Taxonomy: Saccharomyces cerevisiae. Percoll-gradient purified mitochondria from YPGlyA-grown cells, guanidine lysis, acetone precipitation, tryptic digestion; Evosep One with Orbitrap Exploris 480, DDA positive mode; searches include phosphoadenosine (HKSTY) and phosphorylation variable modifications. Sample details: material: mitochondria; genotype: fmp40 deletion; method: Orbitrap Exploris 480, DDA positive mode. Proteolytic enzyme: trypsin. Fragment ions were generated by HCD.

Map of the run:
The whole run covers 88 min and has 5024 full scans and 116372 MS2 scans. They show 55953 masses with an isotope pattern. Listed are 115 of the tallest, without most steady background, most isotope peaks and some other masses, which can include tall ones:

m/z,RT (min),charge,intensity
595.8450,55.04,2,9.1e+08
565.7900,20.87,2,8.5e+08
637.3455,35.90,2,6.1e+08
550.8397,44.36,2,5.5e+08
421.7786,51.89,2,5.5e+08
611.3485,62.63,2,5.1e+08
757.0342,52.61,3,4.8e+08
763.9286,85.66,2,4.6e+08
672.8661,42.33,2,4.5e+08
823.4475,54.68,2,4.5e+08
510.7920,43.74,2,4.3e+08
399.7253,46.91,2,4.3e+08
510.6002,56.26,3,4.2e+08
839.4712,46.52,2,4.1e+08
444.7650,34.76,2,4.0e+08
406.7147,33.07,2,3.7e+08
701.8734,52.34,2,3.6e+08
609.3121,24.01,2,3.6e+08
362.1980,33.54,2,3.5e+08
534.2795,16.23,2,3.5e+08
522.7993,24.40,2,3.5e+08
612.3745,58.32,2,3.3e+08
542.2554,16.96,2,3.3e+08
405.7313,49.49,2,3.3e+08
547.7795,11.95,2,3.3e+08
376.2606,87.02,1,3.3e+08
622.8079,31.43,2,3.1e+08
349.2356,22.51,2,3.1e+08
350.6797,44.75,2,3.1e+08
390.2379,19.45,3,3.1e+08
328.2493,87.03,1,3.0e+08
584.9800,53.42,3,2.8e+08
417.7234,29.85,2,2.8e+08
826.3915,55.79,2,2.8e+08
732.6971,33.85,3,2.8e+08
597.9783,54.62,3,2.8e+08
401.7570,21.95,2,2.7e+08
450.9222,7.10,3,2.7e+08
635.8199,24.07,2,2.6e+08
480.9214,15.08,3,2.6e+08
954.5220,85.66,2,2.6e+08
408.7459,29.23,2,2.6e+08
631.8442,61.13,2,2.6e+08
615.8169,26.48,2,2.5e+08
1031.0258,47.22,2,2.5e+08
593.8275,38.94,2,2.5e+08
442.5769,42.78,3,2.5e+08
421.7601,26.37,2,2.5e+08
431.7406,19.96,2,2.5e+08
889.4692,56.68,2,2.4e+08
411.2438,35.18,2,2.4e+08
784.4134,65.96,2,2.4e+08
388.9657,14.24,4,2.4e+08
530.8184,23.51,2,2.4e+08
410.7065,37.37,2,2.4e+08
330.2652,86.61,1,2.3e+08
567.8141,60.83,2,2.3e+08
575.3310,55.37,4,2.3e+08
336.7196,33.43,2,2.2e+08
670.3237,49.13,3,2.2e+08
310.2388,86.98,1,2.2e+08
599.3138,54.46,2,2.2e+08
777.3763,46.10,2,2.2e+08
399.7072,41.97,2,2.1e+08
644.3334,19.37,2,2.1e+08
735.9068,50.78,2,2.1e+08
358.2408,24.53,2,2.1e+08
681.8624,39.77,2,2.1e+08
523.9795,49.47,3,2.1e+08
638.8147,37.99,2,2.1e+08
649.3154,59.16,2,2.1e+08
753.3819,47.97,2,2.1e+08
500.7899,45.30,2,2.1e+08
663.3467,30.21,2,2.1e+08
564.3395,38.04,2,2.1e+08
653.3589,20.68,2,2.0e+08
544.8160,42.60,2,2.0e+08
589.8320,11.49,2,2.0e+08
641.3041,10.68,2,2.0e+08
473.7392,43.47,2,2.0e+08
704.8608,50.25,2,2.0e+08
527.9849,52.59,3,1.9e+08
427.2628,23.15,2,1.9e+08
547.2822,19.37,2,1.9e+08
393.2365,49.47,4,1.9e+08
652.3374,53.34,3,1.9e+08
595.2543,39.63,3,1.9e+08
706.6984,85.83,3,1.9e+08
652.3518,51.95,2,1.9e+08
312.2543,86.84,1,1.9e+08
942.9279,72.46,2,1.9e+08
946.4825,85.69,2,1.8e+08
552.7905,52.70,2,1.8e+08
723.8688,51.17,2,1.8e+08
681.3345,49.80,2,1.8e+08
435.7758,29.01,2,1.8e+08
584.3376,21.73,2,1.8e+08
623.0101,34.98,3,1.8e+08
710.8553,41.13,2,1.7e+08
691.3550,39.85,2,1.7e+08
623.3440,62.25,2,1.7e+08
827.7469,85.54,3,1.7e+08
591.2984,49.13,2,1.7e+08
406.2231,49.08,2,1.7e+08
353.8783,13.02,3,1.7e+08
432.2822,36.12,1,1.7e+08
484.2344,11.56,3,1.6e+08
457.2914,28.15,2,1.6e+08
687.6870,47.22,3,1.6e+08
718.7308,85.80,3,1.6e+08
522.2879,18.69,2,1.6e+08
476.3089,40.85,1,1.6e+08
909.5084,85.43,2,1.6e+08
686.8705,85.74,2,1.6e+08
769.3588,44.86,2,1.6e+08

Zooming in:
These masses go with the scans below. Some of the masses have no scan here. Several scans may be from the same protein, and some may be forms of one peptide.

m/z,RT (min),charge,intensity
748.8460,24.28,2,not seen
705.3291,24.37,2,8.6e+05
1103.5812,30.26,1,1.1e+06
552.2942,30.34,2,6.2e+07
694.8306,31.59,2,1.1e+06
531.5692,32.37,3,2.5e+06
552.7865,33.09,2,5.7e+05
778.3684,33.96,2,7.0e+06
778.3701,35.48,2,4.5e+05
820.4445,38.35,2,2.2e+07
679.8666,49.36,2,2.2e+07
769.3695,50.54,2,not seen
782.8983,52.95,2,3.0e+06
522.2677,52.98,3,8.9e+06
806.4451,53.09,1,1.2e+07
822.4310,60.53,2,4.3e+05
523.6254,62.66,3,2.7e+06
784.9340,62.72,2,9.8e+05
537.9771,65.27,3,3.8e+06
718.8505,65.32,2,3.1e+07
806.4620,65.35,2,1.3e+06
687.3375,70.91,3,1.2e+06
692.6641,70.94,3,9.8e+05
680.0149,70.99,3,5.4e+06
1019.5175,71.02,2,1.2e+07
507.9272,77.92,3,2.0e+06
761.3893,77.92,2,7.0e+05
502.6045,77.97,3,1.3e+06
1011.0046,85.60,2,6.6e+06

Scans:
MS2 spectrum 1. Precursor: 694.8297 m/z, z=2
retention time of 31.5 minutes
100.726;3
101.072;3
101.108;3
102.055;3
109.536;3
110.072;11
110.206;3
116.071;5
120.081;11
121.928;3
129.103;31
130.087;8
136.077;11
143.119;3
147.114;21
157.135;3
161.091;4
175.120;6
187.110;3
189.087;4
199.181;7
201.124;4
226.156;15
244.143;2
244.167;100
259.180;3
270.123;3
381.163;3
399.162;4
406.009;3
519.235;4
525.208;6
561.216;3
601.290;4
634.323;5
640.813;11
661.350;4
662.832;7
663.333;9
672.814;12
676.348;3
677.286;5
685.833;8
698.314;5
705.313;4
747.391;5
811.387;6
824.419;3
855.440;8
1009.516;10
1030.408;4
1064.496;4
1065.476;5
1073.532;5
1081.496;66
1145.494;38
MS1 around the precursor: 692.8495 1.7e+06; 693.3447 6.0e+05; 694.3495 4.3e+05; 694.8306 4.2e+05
Leading candidate: STFNQIAVM(ox)DPK plus a sodium ion in place of a proton (+21.982 Da), site not determined - 0.25
Fragment matches: y1+ (147.114), y2+ (244.167), y6+ (698.314), y7+ (811.387), b2+ (189.087), b10+ (1145.494), y1-H2O+ (129.103), y1-NH3+ (130.087), y2-H2O+ (226.156), b10-CH4SO+ (1081.496), a2+ (161.091), parent-CH4SO++ (662.832), parent-H2O++ (685.833), immonium Q (101.072), immonium K (101.108), immonium F (120.081), parent-CH4SO++ iso1 (663.333)

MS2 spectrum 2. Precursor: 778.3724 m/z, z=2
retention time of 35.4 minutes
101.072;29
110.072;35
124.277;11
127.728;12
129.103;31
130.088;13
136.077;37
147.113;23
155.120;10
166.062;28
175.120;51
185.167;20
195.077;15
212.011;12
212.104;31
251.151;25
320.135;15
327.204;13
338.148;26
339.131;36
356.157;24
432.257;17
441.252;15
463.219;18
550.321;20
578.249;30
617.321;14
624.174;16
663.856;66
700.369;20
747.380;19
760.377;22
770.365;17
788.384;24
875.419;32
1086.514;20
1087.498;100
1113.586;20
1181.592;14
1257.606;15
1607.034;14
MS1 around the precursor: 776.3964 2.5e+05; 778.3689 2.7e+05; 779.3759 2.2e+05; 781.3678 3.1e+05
Leading candidate: NPSGLPDSPLN(deam)DNSK - 0.95
Fragment matches: y1+ (147.113), y4+ (463.219), y5+ (578.249), y7+ (788.384), y8+ (875.419), y10+ (1087.498), y12+ (1257.606), b2+ (212.104), b4+ (356.157), y1-H2O+ (129.103), y1-NH3+ (130.088), y7-H2O+ (770.365), b2-NH3+ (195.077), b4-H2O+ (338.148), b4-NH3+ (339.131)

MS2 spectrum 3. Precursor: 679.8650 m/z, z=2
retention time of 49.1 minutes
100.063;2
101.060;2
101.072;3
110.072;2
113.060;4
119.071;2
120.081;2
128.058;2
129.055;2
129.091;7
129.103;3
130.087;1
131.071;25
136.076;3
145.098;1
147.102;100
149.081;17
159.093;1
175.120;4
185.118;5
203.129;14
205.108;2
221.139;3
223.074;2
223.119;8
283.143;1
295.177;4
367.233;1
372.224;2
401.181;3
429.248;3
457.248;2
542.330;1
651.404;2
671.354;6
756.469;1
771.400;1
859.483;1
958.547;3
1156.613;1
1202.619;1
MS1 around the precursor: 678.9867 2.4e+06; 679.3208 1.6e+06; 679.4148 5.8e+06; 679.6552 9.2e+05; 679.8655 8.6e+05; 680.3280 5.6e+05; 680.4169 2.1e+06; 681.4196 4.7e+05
Leading candidate: REDVLSAWAGVR - 0.80
Fragment matches: y1+ (175.120), y8+ (859.483), y9+ (958.547), y11+ (1202.619), b3+ (401.181), b7+ (771.400), parent-NH3++ (671.354), immonium W (159.093)

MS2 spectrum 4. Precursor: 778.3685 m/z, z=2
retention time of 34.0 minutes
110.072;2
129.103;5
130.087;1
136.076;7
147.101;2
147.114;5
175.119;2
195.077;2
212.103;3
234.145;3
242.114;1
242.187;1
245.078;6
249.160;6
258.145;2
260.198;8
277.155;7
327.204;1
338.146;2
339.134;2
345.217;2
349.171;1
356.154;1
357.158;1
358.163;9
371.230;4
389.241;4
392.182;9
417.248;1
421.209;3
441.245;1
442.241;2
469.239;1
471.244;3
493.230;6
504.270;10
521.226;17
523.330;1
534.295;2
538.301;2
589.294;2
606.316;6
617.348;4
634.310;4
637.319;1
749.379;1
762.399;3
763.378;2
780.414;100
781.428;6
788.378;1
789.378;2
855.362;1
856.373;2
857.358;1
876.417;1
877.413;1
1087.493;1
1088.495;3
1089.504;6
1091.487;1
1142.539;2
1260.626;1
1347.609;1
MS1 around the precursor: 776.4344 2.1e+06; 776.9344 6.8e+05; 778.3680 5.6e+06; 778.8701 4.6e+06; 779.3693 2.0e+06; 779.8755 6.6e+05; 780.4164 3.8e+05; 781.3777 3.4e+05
The same precursor as scan 2. A modification may sit on another residue here, which would move the fragments between the two sites. The peaks in common include scan 2's b2+, b4+, y1+, y7+ and y10+.
Leading candidate: NPSGLPDSPLNDN(deam)SK - 0.85; alternatively NPSGLPDSPLN(deam)DNSK - 0.05
Localization is not certain.
Fragment matches (top candidate): y1+ (147.114), y2+ (234.145), y3+ (349.171), y7+ (788.378), y10+ (1087.493), b2+ (212.103), b4+ (356.154), b5+ (469.239), y1-H2O+ (129.103), y1-NH3+ (130.087), b2-NH3+ (195.077), b4-H2O+ (338.146), b4-NH3+ (339.134), a5+ (441.245)

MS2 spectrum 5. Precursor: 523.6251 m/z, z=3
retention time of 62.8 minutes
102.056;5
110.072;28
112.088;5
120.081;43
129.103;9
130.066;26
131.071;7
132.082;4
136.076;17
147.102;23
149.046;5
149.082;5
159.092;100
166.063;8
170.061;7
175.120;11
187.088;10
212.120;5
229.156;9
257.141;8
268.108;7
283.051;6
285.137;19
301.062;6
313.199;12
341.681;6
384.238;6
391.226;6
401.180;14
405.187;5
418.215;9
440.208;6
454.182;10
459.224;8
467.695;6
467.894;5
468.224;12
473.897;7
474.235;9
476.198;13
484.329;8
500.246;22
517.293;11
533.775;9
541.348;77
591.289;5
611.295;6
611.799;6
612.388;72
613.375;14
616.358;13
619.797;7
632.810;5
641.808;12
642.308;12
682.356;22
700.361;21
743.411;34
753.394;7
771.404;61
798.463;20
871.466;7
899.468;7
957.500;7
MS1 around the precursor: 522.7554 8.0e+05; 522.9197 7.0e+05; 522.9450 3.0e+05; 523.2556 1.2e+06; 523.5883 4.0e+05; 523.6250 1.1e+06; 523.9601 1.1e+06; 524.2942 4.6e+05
Leading candidate: REDVLSAWAGVRPL - 0.99
Fragment matches: y2+ (229.156), y4+ (484.329), y5+ (541.348), y6+ (612.388), y7+ (798.463), b3+ (401.180), b4+ (500.246), b6+ (700.361), b7+ (771.404), y7-NH3++ (391.226), b6-H2O+ (682.356), b6-H2O++ (341.681), b7-H2O+ (753.394), a7+ (743.411), int GVR (313.199), int AGVR (384.238), immonium E (102.056), immonium R-NH3 (112.088), immonium W (159.092)

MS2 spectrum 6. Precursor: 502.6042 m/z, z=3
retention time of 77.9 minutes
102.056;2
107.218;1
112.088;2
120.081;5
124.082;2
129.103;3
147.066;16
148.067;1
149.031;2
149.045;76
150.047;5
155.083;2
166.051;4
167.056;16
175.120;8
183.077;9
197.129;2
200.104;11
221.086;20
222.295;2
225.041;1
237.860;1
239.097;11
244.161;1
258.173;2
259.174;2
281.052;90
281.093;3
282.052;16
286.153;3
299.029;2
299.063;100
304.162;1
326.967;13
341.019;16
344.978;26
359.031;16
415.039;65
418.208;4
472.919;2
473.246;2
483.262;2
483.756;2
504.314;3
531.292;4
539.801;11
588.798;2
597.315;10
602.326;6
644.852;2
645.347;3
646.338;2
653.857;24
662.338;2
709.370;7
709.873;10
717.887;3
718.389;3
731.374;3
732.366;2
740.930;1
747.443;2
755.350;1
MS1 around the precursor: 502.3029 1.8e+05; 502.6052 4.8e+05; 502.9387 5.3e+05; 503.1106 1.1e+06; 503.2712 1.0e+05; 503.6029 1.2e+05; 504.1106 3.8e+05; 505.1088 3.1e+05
Leading candidate: none found

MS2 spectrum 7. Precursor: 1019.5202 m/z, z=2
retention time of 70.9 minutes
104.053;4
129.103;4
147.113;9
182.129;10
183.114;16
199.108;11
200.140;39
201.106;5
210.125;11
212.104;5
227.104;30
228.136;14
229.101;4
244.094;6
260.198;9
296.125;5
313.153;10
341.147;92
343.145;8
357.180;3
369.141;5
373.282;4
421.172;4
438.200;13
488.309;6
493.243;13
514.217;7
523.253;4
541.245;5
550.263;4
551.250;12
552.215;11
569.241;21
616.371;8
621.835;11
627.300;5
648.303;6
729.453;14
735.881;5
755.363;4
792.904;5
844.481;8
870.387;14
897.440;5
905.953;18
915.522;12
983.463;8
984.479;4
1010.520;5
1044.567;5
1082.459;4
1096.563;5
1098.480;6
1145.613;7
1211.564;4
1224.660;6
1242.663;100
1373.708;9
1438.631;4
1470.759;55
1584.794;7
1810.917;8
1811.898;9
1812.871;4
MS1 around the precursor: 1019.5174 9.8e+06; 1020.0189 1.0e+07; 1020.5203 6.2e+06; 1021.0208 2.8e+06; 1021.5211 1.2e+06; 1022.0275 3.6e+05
Leading candidate: QVPENPMPTEADIQDILK - 0.99
Fragment matches: y1+ (147.113), y2+ (260.198), y3+ (373.282), y4+ (488.309), y5+ (616.371), y6+ (729.453), y7+ (844.481), y8+ (915.522), y9+ (1044.567), y10+ (1145.613), y11+ (1242.663), y11++ (621.835), y12+ (1373.708), y13+ (1470.759), y13++ (735.881), y14+ (1584.794), y14++ (792.904), y16+ (1810.917), y16++ (905.953), b2+ (228.136), y1-H2O+ (129.103), y11-H2O+ (1224.660), y16-NH3++ (897.440), b2-H2O+ (210.125), b5-H2O+ (550.263), b5-NH3+ (551.250), b6-NH3+ (648.303), a2+ (200.140), parent-H2O++ (1010.520), int PT (199.108), int PM-CO (201.106), int NP (212.104), int PE (227.104), int PM (229.101), int EN (244.094), int PEN (341.147), int NPM (343.145), int DIQ (357.180), int PENP (438.200), int PTEAD (514.217), int PENPM (569.241), int PTEADI (627.300), immonium M (104.053)

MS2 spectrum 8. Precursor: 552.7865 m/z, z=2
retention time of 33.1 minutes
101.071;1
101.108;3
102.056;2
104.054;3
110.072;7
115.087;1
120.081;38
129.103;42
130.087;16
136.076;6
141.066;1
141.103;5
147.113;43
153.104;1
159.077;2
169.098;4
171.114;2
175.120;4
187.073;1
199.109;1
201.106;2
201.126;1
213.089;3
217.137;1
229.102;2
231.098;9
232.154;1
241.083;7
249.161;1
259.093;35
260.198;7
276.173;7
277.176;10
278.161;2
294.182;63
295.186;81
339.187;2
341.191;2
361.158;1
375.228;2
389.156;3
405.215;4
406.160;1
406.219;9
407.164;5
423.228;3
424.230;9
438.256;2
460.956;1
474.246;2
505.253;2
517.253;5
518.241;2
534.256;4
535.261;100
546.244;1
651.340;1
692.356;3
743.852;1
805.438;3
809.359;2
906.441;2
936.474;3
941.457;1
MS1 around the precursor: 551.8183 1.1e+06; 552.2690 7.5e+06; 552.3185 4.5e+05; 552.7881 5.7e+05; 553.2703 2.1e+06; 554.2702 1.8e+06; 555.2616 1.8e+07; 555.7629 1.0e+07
Leading candidate: APMLTTDN(deam)LK - 0.98
Fragment matches: y1+ (147.113), y2+ (260.198), y3+ (375.228), y7+ (805.438), y8+ (936.474), b2+ (169.098), y1-H2O+ (129.103), y1-NH3+ (130.087), a2+ (141.103), immonium K (101.108), immonium M (104.054)

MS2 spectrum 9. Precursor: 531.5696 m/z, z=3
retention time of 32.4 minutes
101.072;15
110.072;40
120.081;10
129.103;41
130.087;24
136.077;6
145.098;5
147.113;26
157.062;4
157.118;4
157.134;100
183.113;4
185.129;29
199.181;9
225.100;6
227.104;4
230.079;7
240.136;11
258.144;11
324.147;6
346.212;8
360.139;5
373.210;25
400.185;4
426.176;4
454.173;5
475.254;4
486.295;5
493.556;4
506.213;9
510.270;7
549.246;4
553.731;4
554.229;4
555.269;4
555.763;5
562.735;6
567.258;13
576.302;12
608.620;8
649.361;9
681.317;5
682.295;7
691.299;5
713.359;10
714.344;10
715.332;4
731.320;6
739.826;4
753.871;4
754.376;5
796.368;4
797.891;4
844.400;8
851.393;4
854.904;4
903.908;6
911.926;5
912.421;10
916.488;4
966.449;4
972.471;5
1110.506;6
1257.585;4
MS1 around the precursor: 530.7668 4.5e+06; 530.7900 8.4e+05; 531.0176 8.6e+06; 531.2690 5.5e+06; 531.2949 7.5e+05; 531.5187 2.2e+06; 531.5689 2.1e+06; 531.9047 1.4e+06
Leading candidate: NPSGLPDSPLNDNSK with a calcium ion in place of two protons (+37.947 Da) (unlocalised) - 0.40
Fragment matches: y1+ (147.113), y10++ (562.735), y13++ (691.299), y14++ (739.826), y14+++ (493.556), y1-H2O+ (129.103), y1-NH3+ (130.087), y10-H2O++ (553.731), y13-H2O++ (682.295), y14-NH3++ (731.320), y10-H2O++ iso1 (554.229)

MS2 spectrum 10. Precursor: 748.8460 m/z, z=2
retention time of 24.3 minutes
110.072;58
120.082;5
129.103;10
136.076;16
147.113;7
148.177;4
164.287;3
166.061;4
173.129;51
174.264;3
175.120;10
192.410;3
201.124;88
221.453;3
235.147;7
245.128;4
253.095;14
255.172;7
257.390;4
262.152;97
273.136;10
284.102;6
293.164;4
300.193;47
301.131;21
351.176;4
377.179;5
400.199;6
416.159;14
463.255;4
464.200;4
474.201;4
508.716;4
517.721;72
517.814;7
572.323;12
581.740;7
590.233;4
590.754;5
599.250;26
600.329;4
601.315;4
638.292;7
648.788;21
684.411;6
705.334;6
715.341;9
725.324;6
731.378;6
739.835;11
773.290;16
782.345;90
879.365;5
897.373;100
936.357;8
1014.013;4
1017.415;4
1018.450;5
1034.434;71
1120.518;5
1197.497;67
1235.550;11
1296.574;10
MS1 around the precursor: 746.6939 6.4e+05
Leading candidate: SLVYHDGSFNDSR - 0.99
Fragment matches: y1+ (175.120), y2+ (262.152), y3+ (377.179), y5+ (638.292), y6+ (725.324), y7+ (782.345), y8+ (897.373), y9+ (1034.434), y9++ (517.721), y10+ (1197.497), y10++ (599.250), y11+ (1296.574), y11++ (648.788), y12++ (705.334), b2+ (201.124), b3+ (300.193), b4+ (463.255), b6+ (715.341), b10+ (1120.518), b11+ (1235.550), y2-NH3+ (245.128), y4-NH3+ (474.201), y8-H2O+ (879.365), y9-NH3+ (1017.415), y9-H2O++ (508.716), a2+ (173.129), parent-H2O++ (739.835), int HD (253.095), int YH-CO (273.136), int YH (301.131), int VYH (400.199), int YHD (416.159), immonium H (110.072), immonium F (120.082), immonium Y (136.076)

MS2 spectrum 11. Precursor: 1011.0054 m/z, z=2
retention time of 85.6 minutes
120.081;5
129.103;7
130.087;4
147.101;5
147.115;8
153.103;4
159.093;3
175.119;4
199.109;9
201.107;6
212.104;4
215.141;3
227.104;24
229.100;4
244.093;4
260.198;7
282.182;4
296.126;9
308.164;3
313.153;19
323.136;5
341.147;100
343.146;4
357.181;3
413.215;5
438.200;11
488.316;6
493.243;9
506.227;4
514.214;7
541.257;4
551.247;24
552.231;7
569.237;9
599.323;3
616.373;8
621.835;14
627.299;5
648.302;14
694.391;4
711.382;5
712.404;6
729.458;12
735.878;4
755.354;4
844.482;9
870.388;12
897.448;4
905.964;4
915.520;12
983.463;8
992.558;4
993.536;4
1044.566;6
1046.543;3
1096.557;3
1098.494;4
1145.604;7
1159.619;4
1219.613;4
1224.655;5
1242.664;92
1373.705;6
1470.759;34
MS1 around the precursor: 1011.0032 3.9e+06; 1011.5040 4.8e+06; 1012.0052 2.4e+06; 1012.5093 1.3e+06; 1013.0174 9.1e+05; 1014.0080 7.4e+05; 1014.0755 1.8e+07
Compared with scan 7, the neutral mass is about 17.03 Da lighter. The peaks in common include that scan's y9+, y10+, y11+, y11++, y12+, y13+, y13++ and y16++.
Leading candidate: (pyro)-QVPENPMPTEADIQDILK - 0.99
Fragment matches: y1+ (147.115), y2+ (260.198), y4+ (488.316), y5+ (616.373), y6+ (729.458), y7+ (844.482), y8+ (915.520), y9+ (1044.566), y10+ (1145.604), y11+ (1242.664), y11++ (621.835), y12+ (1373.705), y13+ (1470.759), y13++ (735.878), y16++ (905.964), b3+ (308.164), b5+ (551.247), b6+ (648.302), y1-H2O+ (129.103), y1-NH3+ (130.087), y11-H2O+ (1224.655), y16-NH3++ (897.448), int PT (199.109), int PM-CO (201.107), int NP (212.104), int PE (227.104), int PM (229.100), int EN (244.093), int PEN-H2O (323.136), int PEN (341.147), int NPM (343.146), int DIQ (357.181), int PENP (438.200), int PTEAD (514.214), int PTEADI (627.299)

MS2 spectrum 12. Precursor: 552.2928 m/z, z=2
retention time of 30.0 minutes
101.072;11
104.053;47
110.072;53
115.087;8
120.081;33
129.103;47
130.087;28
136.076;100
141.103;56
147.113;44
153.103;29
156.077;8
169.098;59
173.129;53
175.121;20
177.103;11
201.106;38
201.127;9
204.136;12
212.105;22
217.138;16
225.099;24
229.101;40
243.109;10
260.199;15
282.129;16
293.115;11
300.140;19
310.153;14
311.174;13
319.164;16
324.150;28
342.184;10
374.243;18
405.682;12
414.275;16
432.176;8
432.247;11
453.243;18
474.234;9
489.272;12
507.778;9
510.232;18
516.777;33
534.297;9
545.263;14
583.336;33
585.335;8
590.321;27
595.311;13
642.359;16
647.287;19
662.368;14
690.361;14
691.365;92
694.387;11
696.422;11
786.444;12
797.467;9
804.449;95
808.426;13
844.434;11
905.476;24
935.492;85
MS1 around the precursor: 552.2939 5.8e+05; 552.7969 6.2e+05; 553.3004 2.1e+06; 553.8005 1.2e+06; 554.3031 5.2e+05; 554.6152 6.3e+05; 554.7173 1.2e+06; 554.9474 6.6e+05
Compared with scan 8, this peptide measures about 0.99 Da lighter. The peaks in common include scan 8's b2+, y1+ and y2+. Shifted by that mass: scan 8's y3+ to 374.243, y7+ to 804.449, y8+ to 935.492.
Leading candidate: APMLTTDNLK - 0.99
Fragment matches: y1+ (147.113), y2+ (260.199), y3+ (374.243), y4+ (489.272), y5+ (590.321), y6+ (691.365), y7+ (804.449), y8+ (935.492), y9++ (516.777), b2+ (169.098), b3+ (300.140), y1-H2O+ (129.103), y1-NH3+ (130.087), y7-H2O+ (786.444), y9-H2O++ (507.778), b3-H2O+ (282.129), a2+ (141.103), int PM-CO (201.106), int PM (229.101), int PML (342.184), int TTDN (432.176), immonium M (104.053)

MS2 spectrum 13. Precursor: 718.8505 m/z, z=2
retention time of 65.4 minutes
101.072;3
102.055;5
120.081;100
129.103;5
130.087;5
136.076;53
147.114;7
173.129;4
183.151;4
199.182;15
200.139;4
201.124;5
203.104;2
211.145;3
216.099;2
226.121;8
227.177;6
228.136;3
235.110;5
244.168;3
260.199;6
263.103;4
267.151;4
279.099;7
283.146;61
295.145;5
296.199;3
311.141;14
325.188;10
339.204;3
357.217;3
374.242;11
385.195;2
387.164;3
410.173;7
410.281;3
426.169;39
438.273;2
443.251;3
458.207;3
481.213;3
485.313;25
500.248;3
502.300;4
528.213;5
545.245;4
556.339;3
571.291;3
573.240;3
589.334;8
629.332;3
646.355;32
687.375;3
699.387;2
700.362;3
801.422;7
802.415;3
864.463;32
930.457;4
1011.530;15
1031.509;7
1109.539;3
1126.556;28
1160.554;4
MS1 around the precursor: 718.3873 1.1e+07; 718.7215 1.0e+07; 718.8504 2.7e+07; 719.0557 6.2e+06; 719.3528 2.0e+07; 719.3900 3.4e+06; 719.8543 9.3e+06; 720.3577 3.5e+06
Leading candidate: FYDFFAGSQNLK - 0.99
Fragment matches: y1+ (147.114), y2+ (260.199), y3+ (374.242), y4+ (502.300), y5+ (589.334), y6+ (646.355), y8+ (864.463), y9+ (1011.530), y10+ (1126.556), b2+ (311.141), b3+ (426.169), b4+ (573.240), y1-H2O+ (129.103), y1-NH3+ (130.087), y3-NH3+ (357.217), y6-NH3+ (629.332), y7-H2O+ (699.387), y7-NH3+ (700.362), y10-NH3+ (1109.539), a2+ (283.146), a4+ (545.245), int NL-CO (200.139), int SQ (216.099), int NL (228.136), int DF-CO (235.110), int DF (263.103), int FF-CO (267.151), int YD (279.099), int FF (295.145), int GSQN (387.164), int DFF (410.173), int DFFA (481.213), immonium Q (101.072), immonium F (120.081), immonium Y (136.076)

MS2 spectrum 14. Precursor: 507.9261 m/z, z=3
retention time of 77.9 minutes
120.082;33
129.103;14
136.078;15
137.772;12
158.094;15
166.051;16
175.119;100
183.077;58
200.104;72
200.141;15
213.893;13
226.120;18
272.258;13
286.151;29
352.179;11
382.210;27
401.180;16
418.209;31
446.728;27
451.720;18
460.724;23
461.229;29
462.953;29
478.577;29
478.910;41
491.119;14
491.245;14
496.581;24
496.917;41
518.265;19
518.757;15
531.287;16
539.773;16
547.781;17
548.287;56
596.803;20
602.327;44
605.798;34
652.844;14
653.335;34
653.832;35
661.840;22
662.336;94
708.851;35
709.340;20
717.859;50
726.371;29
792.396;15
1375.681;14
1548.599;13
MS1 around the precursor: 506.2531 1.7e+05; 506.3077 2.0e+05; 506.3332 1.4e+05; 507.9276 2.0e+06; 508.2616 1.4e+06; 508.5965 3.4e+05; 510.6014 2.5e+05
Leading candidate: AQLDLVIEALNER and a calcium ion in place of two protons (+37.947 Da), position not fixed by the fragments - 0.90
Fragment matches: y1+ (175.119), y3+ (418.209), y4+ (531.287), y5+ (602.327), y8++ (491.245), y9++ (547.781), y11++ (661.840), b2+ (200.104), y1-NH3+ (158.094), y2-H2O+ (286.151), y3-NH3+ (401.180), y11-NH3++ (653.335), b2-NH3+ (183.077), y11-NH3++ iso1 (653.832)

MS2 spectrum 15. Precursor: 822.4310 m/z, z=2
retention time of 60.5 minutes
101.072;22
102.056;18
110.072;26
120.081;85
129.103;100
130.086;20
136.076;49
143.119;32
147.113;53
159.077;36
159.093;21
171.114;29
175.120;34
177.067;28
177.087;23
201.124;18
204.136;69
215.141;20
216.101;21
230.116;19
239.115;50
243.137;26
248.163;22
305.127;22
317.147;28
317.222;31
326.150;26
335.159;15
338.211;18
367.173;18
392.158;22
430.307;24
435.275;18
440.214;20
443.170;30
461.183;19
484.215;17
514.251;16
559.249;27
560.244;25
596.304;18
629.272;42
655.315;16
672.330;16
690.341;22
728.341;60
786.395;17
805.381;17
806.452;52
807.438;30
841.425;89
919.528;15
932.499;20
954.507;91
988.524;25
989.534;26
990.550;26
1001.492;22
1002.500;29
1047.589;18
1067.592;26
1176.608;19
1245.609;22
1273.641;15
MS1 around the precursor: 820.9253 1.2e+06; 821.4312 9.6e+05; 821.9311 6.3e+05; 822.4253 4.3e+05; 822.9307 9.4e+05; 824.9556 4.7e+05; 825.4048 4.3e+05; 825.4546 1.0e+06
Leading candidate: THQFDVLIIGGGATGTG - 0.99
Fragment matches: y2+ (177.087), y4+ (335.159), y9+ (690.341), b2+ (239.115), b3+ (367.173), b5+ (629.272), b6+ (728.341), b7+ (841.425), b8+ (954.507), b9+ (1067.592), y2-H2O+ (159.077), y3-H2O+ (216.101), y4-H2O+ (317.147), y8-H2O+ (559.249), y9-H2O+ (672.330), int GAT (230.116), immonium Q (101.072), immonium H (110.072), immonium F (120.081)

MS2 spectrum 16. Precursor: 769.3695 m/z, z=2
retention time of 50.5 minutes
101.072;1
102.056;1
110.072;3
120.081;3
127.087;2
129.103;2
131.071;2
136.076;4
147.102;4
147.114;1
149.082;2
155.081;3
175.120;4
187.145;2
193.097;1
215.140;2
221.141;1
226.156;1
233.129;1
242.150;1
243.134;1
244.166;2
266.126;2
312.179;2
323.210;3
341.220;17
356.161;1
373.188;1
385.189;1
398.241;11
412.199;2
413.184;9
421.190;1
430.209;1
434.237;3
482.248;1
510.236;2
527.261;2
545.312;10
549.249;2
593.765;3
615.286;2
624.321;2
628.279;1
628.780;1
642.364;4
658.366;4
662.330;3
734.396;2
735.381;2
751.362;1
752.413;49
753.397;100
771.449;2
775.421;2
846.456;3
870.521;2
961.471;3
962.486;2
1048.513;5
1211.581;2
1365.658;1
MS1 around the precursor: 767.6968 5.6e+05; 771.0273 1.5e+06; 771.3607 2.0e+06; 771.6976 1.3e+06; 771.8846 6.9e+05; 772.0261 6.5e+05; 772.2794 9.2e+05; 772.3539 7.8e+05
Leading candidate: ATGPYSDAILQMDR - 0.90
Fragment matches: y1+ (175.120), y3+ (421.190), y4+ (549.249), y5+ (662.330), y6+ (775.421), y7+ (846.456), y9+ (1048.513), y10+ (1211.581), y12+ (1365.658), b2-H2O+ (155.081), immonium Q (101.072), immonium Y (136.076)

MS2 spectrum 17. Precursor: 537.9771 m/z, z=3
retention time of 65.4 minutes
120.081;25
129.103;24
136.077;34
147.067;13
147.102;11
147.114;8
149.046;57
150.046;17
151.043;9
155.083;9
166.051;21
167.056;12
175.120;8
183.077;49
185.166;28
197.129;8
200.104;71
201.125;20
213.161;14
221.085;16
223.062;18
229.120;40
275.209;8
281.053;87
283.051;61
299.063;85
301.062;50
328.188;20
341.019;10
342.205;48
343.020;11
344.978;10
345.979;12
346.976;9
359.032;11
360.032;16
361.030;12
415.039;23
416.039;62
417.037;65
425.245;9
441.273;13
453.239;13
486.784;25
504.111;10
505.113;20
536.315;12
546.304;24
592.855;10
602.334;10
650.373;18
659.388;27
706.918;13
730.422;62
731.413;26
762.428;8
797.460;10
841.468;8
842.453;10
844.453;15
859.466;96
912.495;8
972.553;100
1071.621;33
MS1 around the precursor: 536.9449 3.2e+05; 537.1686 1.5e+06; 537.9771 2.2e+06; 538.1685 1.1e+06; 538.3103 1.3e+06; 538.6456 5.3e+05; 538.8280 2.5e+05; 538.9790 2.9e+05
Compared with scan 14, this peptide measures about 90.15 Da heavier. Recurring here: that scan's b2+. Moved by the same mass, divided by the ion's charge: that scan's y8++ to 536.315 (y9++ here), y9++ to 592.855 (y10++ here), y11++ to 706.918 (y12++ here).
Leading candidate: AQLDLVIEALNERK - 0.99
Fragment matches: y1+ (147.114), y4+ (546.304), y5+ (659.388), y6+ (730.422), y7+ (859.466), y8+ (972.553), y8++ (486.784), y9+ (1071.621), y9++ (536.315), y10++ (592.855), y11++ (650.373), y12++ (706.918), b2+ (200.104), y1-H2O+ (129.103), y7-H2O+ (841.468), y7-NH3+ (842.453), y13-NH3++ (762.428), b2-NH3+ (183.077), int DLV (328.188), int LDL (342.205), int LDLV (441.273)

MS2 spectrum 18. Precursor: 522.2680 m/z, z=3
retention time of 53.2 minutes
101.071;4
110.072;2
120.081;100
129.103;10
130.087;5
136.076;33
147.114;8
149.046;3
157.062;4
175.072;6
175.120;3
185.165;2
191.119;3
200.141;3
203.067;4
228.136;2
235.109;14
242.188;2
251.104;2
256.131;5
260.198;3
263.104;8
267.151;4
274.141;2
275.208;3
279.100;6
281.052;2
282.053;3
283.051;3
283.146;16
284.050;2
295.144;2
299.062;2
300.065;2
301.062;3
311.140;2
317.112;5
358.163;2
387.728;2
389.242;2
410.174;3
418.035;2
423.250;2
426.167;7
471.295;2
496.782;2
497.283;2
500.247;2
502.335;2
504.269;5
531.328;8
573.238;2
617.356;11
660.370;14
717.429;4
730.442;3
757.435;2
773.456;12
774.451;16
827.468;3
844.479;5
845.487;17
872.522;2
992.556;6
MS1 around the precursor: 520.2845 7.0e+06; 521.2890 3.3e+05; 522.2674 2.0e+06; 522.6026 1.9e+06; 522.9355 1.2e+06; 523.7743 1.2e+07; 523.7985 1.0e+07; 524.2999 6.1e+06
Relative to scan 13, the neutral mass is about 128.10 Da heavier. Recurring here: scan 13's b2+, b3+, b4+ and y1+. Shifted by that mass: scan 13's y3+ to 502.335 (y4+ here), y5+ to 717.429 (y6+ here), y6+ to 774.451 (y7+ here), y8+ to 992.556 (y9+ here).
Leading candidate: FYDFFAGSQNLKK - 0.99
Fragment matches: y1+ (147.114), y2+ (275.208), y4+ (502.335), y6+ (717.429), y7+ (774.451), y7++ (387.728), y8+ (845.487), y8++ (423.250), y9+ (992.556), y9++ (496.782), b2+ (311.140), b3+ (426.167), b4+ (573.238), y1-H2O+ (129.103), y1-NH3+ (130.087), y8-H2O+ (827.468), a2+ (283.146), int NL-CO (200.141), int NL (228.136), int DF-CO (235.109), int LK (242.188), int YD-CO (251.104), int DF (263.104), int FF-CO (267.151), int YD (279.100), int FF (295.144), int DFF (410.174), immonium Q (101.071), immonium F (120.081), immonium Y (136.076), y9++ iso1 (497.283)

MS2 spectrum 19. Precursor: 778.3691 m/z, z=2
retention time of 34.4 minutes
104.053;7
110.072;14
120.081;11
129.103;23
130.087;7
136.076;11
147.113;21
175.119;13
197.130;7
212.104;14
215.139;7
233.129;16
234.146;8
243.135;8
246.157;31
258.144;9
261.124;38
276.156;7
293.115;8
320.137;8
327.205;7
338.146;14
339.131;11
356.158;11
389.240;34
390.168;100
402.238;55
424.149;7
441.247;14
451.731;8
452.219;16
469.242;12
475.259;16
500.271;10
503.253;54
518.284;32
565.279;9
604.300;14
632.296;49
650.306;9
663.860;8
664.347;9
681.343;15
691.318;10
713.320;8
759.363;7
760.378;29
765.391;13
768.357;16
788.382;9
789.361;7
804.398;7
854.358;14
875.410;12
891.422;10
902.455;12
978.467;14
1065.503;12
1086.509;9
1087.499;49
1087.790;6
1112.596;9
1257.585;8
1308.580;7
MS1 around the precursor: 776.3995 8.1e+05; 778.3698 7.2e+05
Leading candidate: NPSGLPDSPLNDN(deam)SK - 0.50; alternatively NPSGLPDSPLN(deam)DNSK - 0.45
Localization is not certain.
Fragment matches (top candidate): y1+ (147.113), y2+ (234.146), y6+ (691.318), y7+ (788.382), y8+ (875.410), y10+ (1087.499), y12+ (1257.585), b2+ (212.104), b4+ (356.158), b5+ (469.242), b8+ (768.357), y1-H2O+ (129.103), y1-NH3+ (130.087), b4-H2O+ (338.146), b4-NH3+ (339.131), b5-NH3+ (452.219), a5+ (441.247), int SGL (258.144)

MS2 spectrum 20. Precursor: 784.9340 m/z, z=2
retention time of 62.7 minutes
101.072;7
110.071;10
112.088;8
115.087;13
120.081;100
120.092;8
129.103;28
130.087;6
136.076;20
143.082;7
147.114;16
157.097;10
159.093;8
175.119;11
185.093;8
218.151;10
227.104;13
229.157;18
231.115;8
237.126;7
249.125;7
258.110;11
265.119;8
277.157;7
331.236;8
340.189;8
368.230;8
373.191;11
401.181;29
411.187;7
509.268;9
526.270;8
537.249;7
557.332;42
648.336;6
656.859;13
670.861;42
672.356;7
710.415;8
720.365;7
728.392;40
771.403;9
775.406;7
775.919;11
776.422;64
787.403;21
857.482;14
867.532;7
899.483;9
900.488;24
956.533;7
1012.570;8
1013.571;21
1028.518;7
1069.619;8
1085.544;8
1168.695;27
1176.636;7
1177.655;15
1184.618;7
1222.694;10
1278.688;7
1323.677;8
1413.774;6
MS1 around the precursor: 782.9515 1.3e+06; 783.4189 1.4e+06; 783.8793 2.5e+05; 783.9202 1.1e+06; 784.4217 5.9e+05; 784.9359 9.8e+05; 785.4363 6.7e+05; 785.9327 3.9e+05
The same neutral mass as scan 5, at another charge and at about the same time. Recurring here: scan 5's b3+, b7+ and y2+.
Leading candidate: REDVLSAWAGVRPL - 0.99
Fragment matches: y2+ (229.157), y9+ (956.533), y10+ (1069.619), y11+ (1168.695), b3+ (401.181), b7+ (771.403), b9+ (1028.518), b10+ (1085.544), b11+ (1184.618), b12++ (670.861), y3-NH3+ (368.230), b12-NH3+ (1323.677), a3+ (373.191), parent-H2O++ (775.919), parent-NH3++ (776.422), immonium R-NH3 (112.088), immonium W (159.093)

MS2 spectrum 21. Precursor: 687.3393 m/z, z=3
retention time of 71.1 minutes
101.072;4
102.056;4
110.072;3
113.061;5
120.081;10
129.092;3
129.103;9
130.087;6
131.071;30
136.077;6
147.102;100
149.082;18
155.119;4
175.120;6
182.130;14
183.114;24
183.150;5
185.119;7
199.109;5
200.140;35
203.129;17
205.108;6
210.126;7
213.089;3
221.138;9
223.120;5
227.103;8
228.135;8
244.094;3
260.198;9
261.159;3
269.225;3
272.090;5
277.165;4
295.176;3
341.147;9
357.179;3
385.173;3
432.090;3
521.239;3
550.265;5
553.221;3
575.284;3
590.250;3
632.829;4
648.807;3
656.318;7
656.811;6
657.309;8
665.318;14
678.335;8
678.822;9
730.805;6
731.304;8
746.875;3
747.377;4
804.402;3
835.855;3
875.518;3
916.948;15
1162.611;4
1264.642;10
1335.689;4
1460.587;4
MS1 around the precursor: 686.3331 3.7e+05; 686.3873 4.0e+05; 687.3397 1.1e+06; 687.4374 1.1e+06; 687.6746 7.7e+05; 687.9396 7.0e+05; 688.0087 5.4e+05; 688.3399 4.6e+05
Leading candidate: QVPENPMPTEADIQDILK with a sodium ion in place of a proton (+21.982 Da) (unlocalised) - 0.40
Fragment matches: y2+ (260.198), y11+ (1264.642), y11++ (632.829), y13++ (746.875), y16++ (916.948), b2+ (228.135), b6+ (665.318), y1-H2O+ (129.103), y1-NH3+ (130.087), y10-H2O++ (575.284), b2-H2O+ (210.126), b5-H2O+ (550.265), a1+ (101.072), a2+ (200.140), int PEN (341.147), int DIQ (357.179), immonium E (102.056), y13++ iso1 (747.377)

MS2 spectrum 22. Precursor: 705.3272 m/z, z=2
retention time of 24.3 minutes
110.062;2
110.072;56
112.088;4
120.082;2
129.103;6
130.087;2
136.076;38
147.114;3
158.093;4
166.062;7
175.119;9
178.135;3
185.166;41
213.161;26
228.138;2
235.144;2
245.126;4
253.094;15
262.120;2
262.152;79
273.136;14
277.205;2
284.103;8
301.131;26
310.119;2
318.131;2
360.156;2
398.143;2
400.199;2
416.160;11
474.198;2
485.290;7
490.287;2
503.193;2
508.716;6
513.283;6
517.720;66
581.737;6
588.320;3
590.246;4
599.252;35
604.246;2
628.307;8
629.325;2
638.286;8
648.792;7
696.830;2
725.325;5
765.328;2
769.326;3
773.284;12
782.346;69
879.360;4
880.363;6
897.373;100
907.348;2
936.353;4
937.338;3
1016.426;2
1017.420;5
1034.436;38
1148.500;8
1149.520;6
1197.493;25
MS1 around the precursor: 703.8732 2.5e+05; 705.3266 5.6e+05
Compared with scan 10, the neutral mass is about 87.04 Da lighter. The peaks in common include that scan's y6+, y7+, y8+, y9+, y9++, y10+, y10++ and y11++. Shifted by that mass: scan 10's b3+ to 213.161 (b2+ here), b6+ to 628.307 (b5+ here), b11+ to 1148.500 (b10+ here).
Leading candidate: LVYHDGSFNDSR - 0.99
Fragment matches: y1+ (175.119), y2+ (262.152), y5+ (638.286), y6+ (725.325), y7+ (782.346), y8+ (897.373), y9+ (1034.436), y9++ (517.720), y10+ (1197.493), y10++ (599.252), y11++ (648.792), b2+ (213.161), b4+ (513.283), b5+ (628.307), b10+ (1148.500), y1-NH3+ (158.093), y2-NH3+ (245.126), y3-NH3+ (360.156), y4-NH3+ (474.198), y8-H2O+ (879.360), y9-H2O+ (1016.426), y9-H2O++ (508.716), y10-H2O++ (590.246), a2+ (185.166), a4+ (485.290), int HD (253.094), int FN (262.120), int YH-CO (273.136), int YH (301.131), int VYH (400.199), int YHD (416.160), immonium H (110.072), immonium R-NH3 (112.088), immonium F (120.082), immonium Y (136.076)

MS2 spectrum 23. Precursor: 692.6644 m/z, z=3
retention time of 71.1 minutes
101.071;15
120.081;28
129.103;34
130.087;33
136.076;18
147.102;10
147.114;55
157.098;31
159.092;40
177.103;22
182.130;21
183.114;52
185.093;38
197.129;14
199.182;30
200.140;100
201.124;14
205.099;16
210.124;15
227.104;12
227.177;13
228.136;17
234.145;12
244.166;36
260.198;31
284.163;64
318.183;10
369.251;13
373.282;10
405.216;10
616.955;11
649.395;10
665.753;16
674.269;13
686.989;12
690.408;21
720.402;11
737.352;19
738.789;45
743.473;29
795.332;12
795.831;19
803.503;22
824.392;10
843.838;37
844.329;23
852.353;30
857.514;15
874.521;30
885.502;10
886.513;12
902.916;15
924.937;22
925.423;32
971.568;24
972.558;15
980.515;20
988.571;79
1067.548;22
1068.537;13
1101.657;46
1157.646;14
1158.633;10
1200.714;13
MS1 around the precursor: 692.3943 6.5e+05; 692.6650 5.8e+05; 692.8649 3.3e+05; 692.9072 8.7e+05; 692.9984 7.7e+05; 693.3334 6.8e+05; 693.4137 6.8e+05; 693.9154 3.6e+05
Leading candidate: QVPENPMPTEADIQDILK with a potassium ion in place of a proton (+37.956 Da) (unlocalised) - 0.40
Fragment matches: y1+ (147.114), y2+ (260.198), y3+ (373.282), y16++ (924.937), y16+++ (616.955), b2+ (228.136), y1-H2O+ (129.103), y1-NH3+ (130.087), b2-H2O+ (210.124), a1+ (101.071), a2+ (200.140), parent-NH3+++ (686.989)

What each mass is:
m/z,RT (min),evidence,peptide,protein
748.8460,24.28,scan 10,SLVYHDGSFNDSR,GUT2
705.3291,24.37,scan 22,LVYHDGSFNDSR,GUT2
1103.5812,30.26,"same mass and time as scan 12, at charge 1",APMLTTDNLK,GUT2
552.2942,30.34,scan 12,APMLTTDNLK,GUT2
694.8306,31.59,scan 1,STFNQIAVM(ox)DPK with a sodium ion in place of a proton (+21.982 Da) (unlocalised) (only a guess),"GUT2, if the peptide is right"
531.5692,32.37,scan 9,NPSGLPDSPLNDNSK with a calcium ion in place of two protons (+37.947 Da); the site is not settled (only a guess),"GUT2, if the peptide is right"
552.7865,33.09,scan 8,APMLTTDN(deam)LK,GUT2
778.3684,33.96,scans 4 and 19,NPSGLPDSPLNDN(deam)SK (site uncertain),GUT2
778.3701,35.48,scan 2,NPSGLPDSPLN(deam)DNSK,GUT2
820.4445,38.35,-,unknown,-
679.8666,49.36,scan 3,REDVLSAWAGVR (uncertain),"GUT2, if the peptide is right"
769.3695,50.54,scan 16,ATGPYSDAILQMDR,GUT2
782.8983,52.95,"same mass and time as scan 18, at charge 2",FYDFFAGSQNLKK,GUT2
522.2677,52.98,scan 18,FYDFFAGSQNLKK,GUT2
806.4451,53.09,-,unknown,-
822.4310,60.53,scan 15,THQFDVLIIGGGATGTG,GUT2
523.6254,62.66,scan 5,REDVLSAWAGVRPL,GUT2
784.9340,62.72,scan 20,REDVLSAWAGVRPL,GUT2
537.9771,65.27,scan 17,AQLDLVIEALNERK,GUT2
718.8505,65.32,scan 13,FYDFFAGSQNLK,GUT2
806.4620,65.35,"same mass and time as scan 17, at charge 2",AQLDLVIEALNERK,GUT2
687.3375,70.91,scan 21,QVPENPMPTEADIQDILK with a sodium ion in place of a proton (+21.982 Da) (unlocalised) (only a guess),"GUT2, if the peptide is right"
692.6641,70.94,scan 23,QVPENPMPTEADIQDILK with a potassium ion in place of a proton (+37.956 Da) (unlocalised) (only a guess),"GUT2, if the peptide is right"
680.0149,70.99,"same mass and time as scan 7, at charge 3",QVPENPMPTEADIQDILK,GUT2
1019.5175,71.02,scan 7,QVPENPMPTEADIQDILK,GUT2
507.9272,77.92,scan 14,AQLDLVIEALNER with a calcium ion in place of two protons (+37.947 Da); the site is not settled,GUT2
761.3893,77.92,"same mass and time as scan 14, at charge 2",AQLDLVIEALNER with a calcium ion in place of two protons (+37.947 Da) (unlocalised),GUT2
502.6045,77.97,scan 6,unknown,-
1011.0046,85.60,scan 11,(pyro)-QVPENPMPTEADIQDILK,GUT2

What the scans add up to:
- Scans 2, 4, 5, 7, 8, 10, 11, 12, 13, 14, 15, 16, 17, 18, 19, 20 and 22: 12 peptides of Glycerol-3-phosphate dehydrogenase, mitochondrial (GUT2, P32191). These scans cover residues 65-81, 130-143, 177-189, 202-211, 213-225, 283-311, 379-396 and 408-421 of its 649 residues. Scans 1, 3, 9, 21 and 23 may belong here too.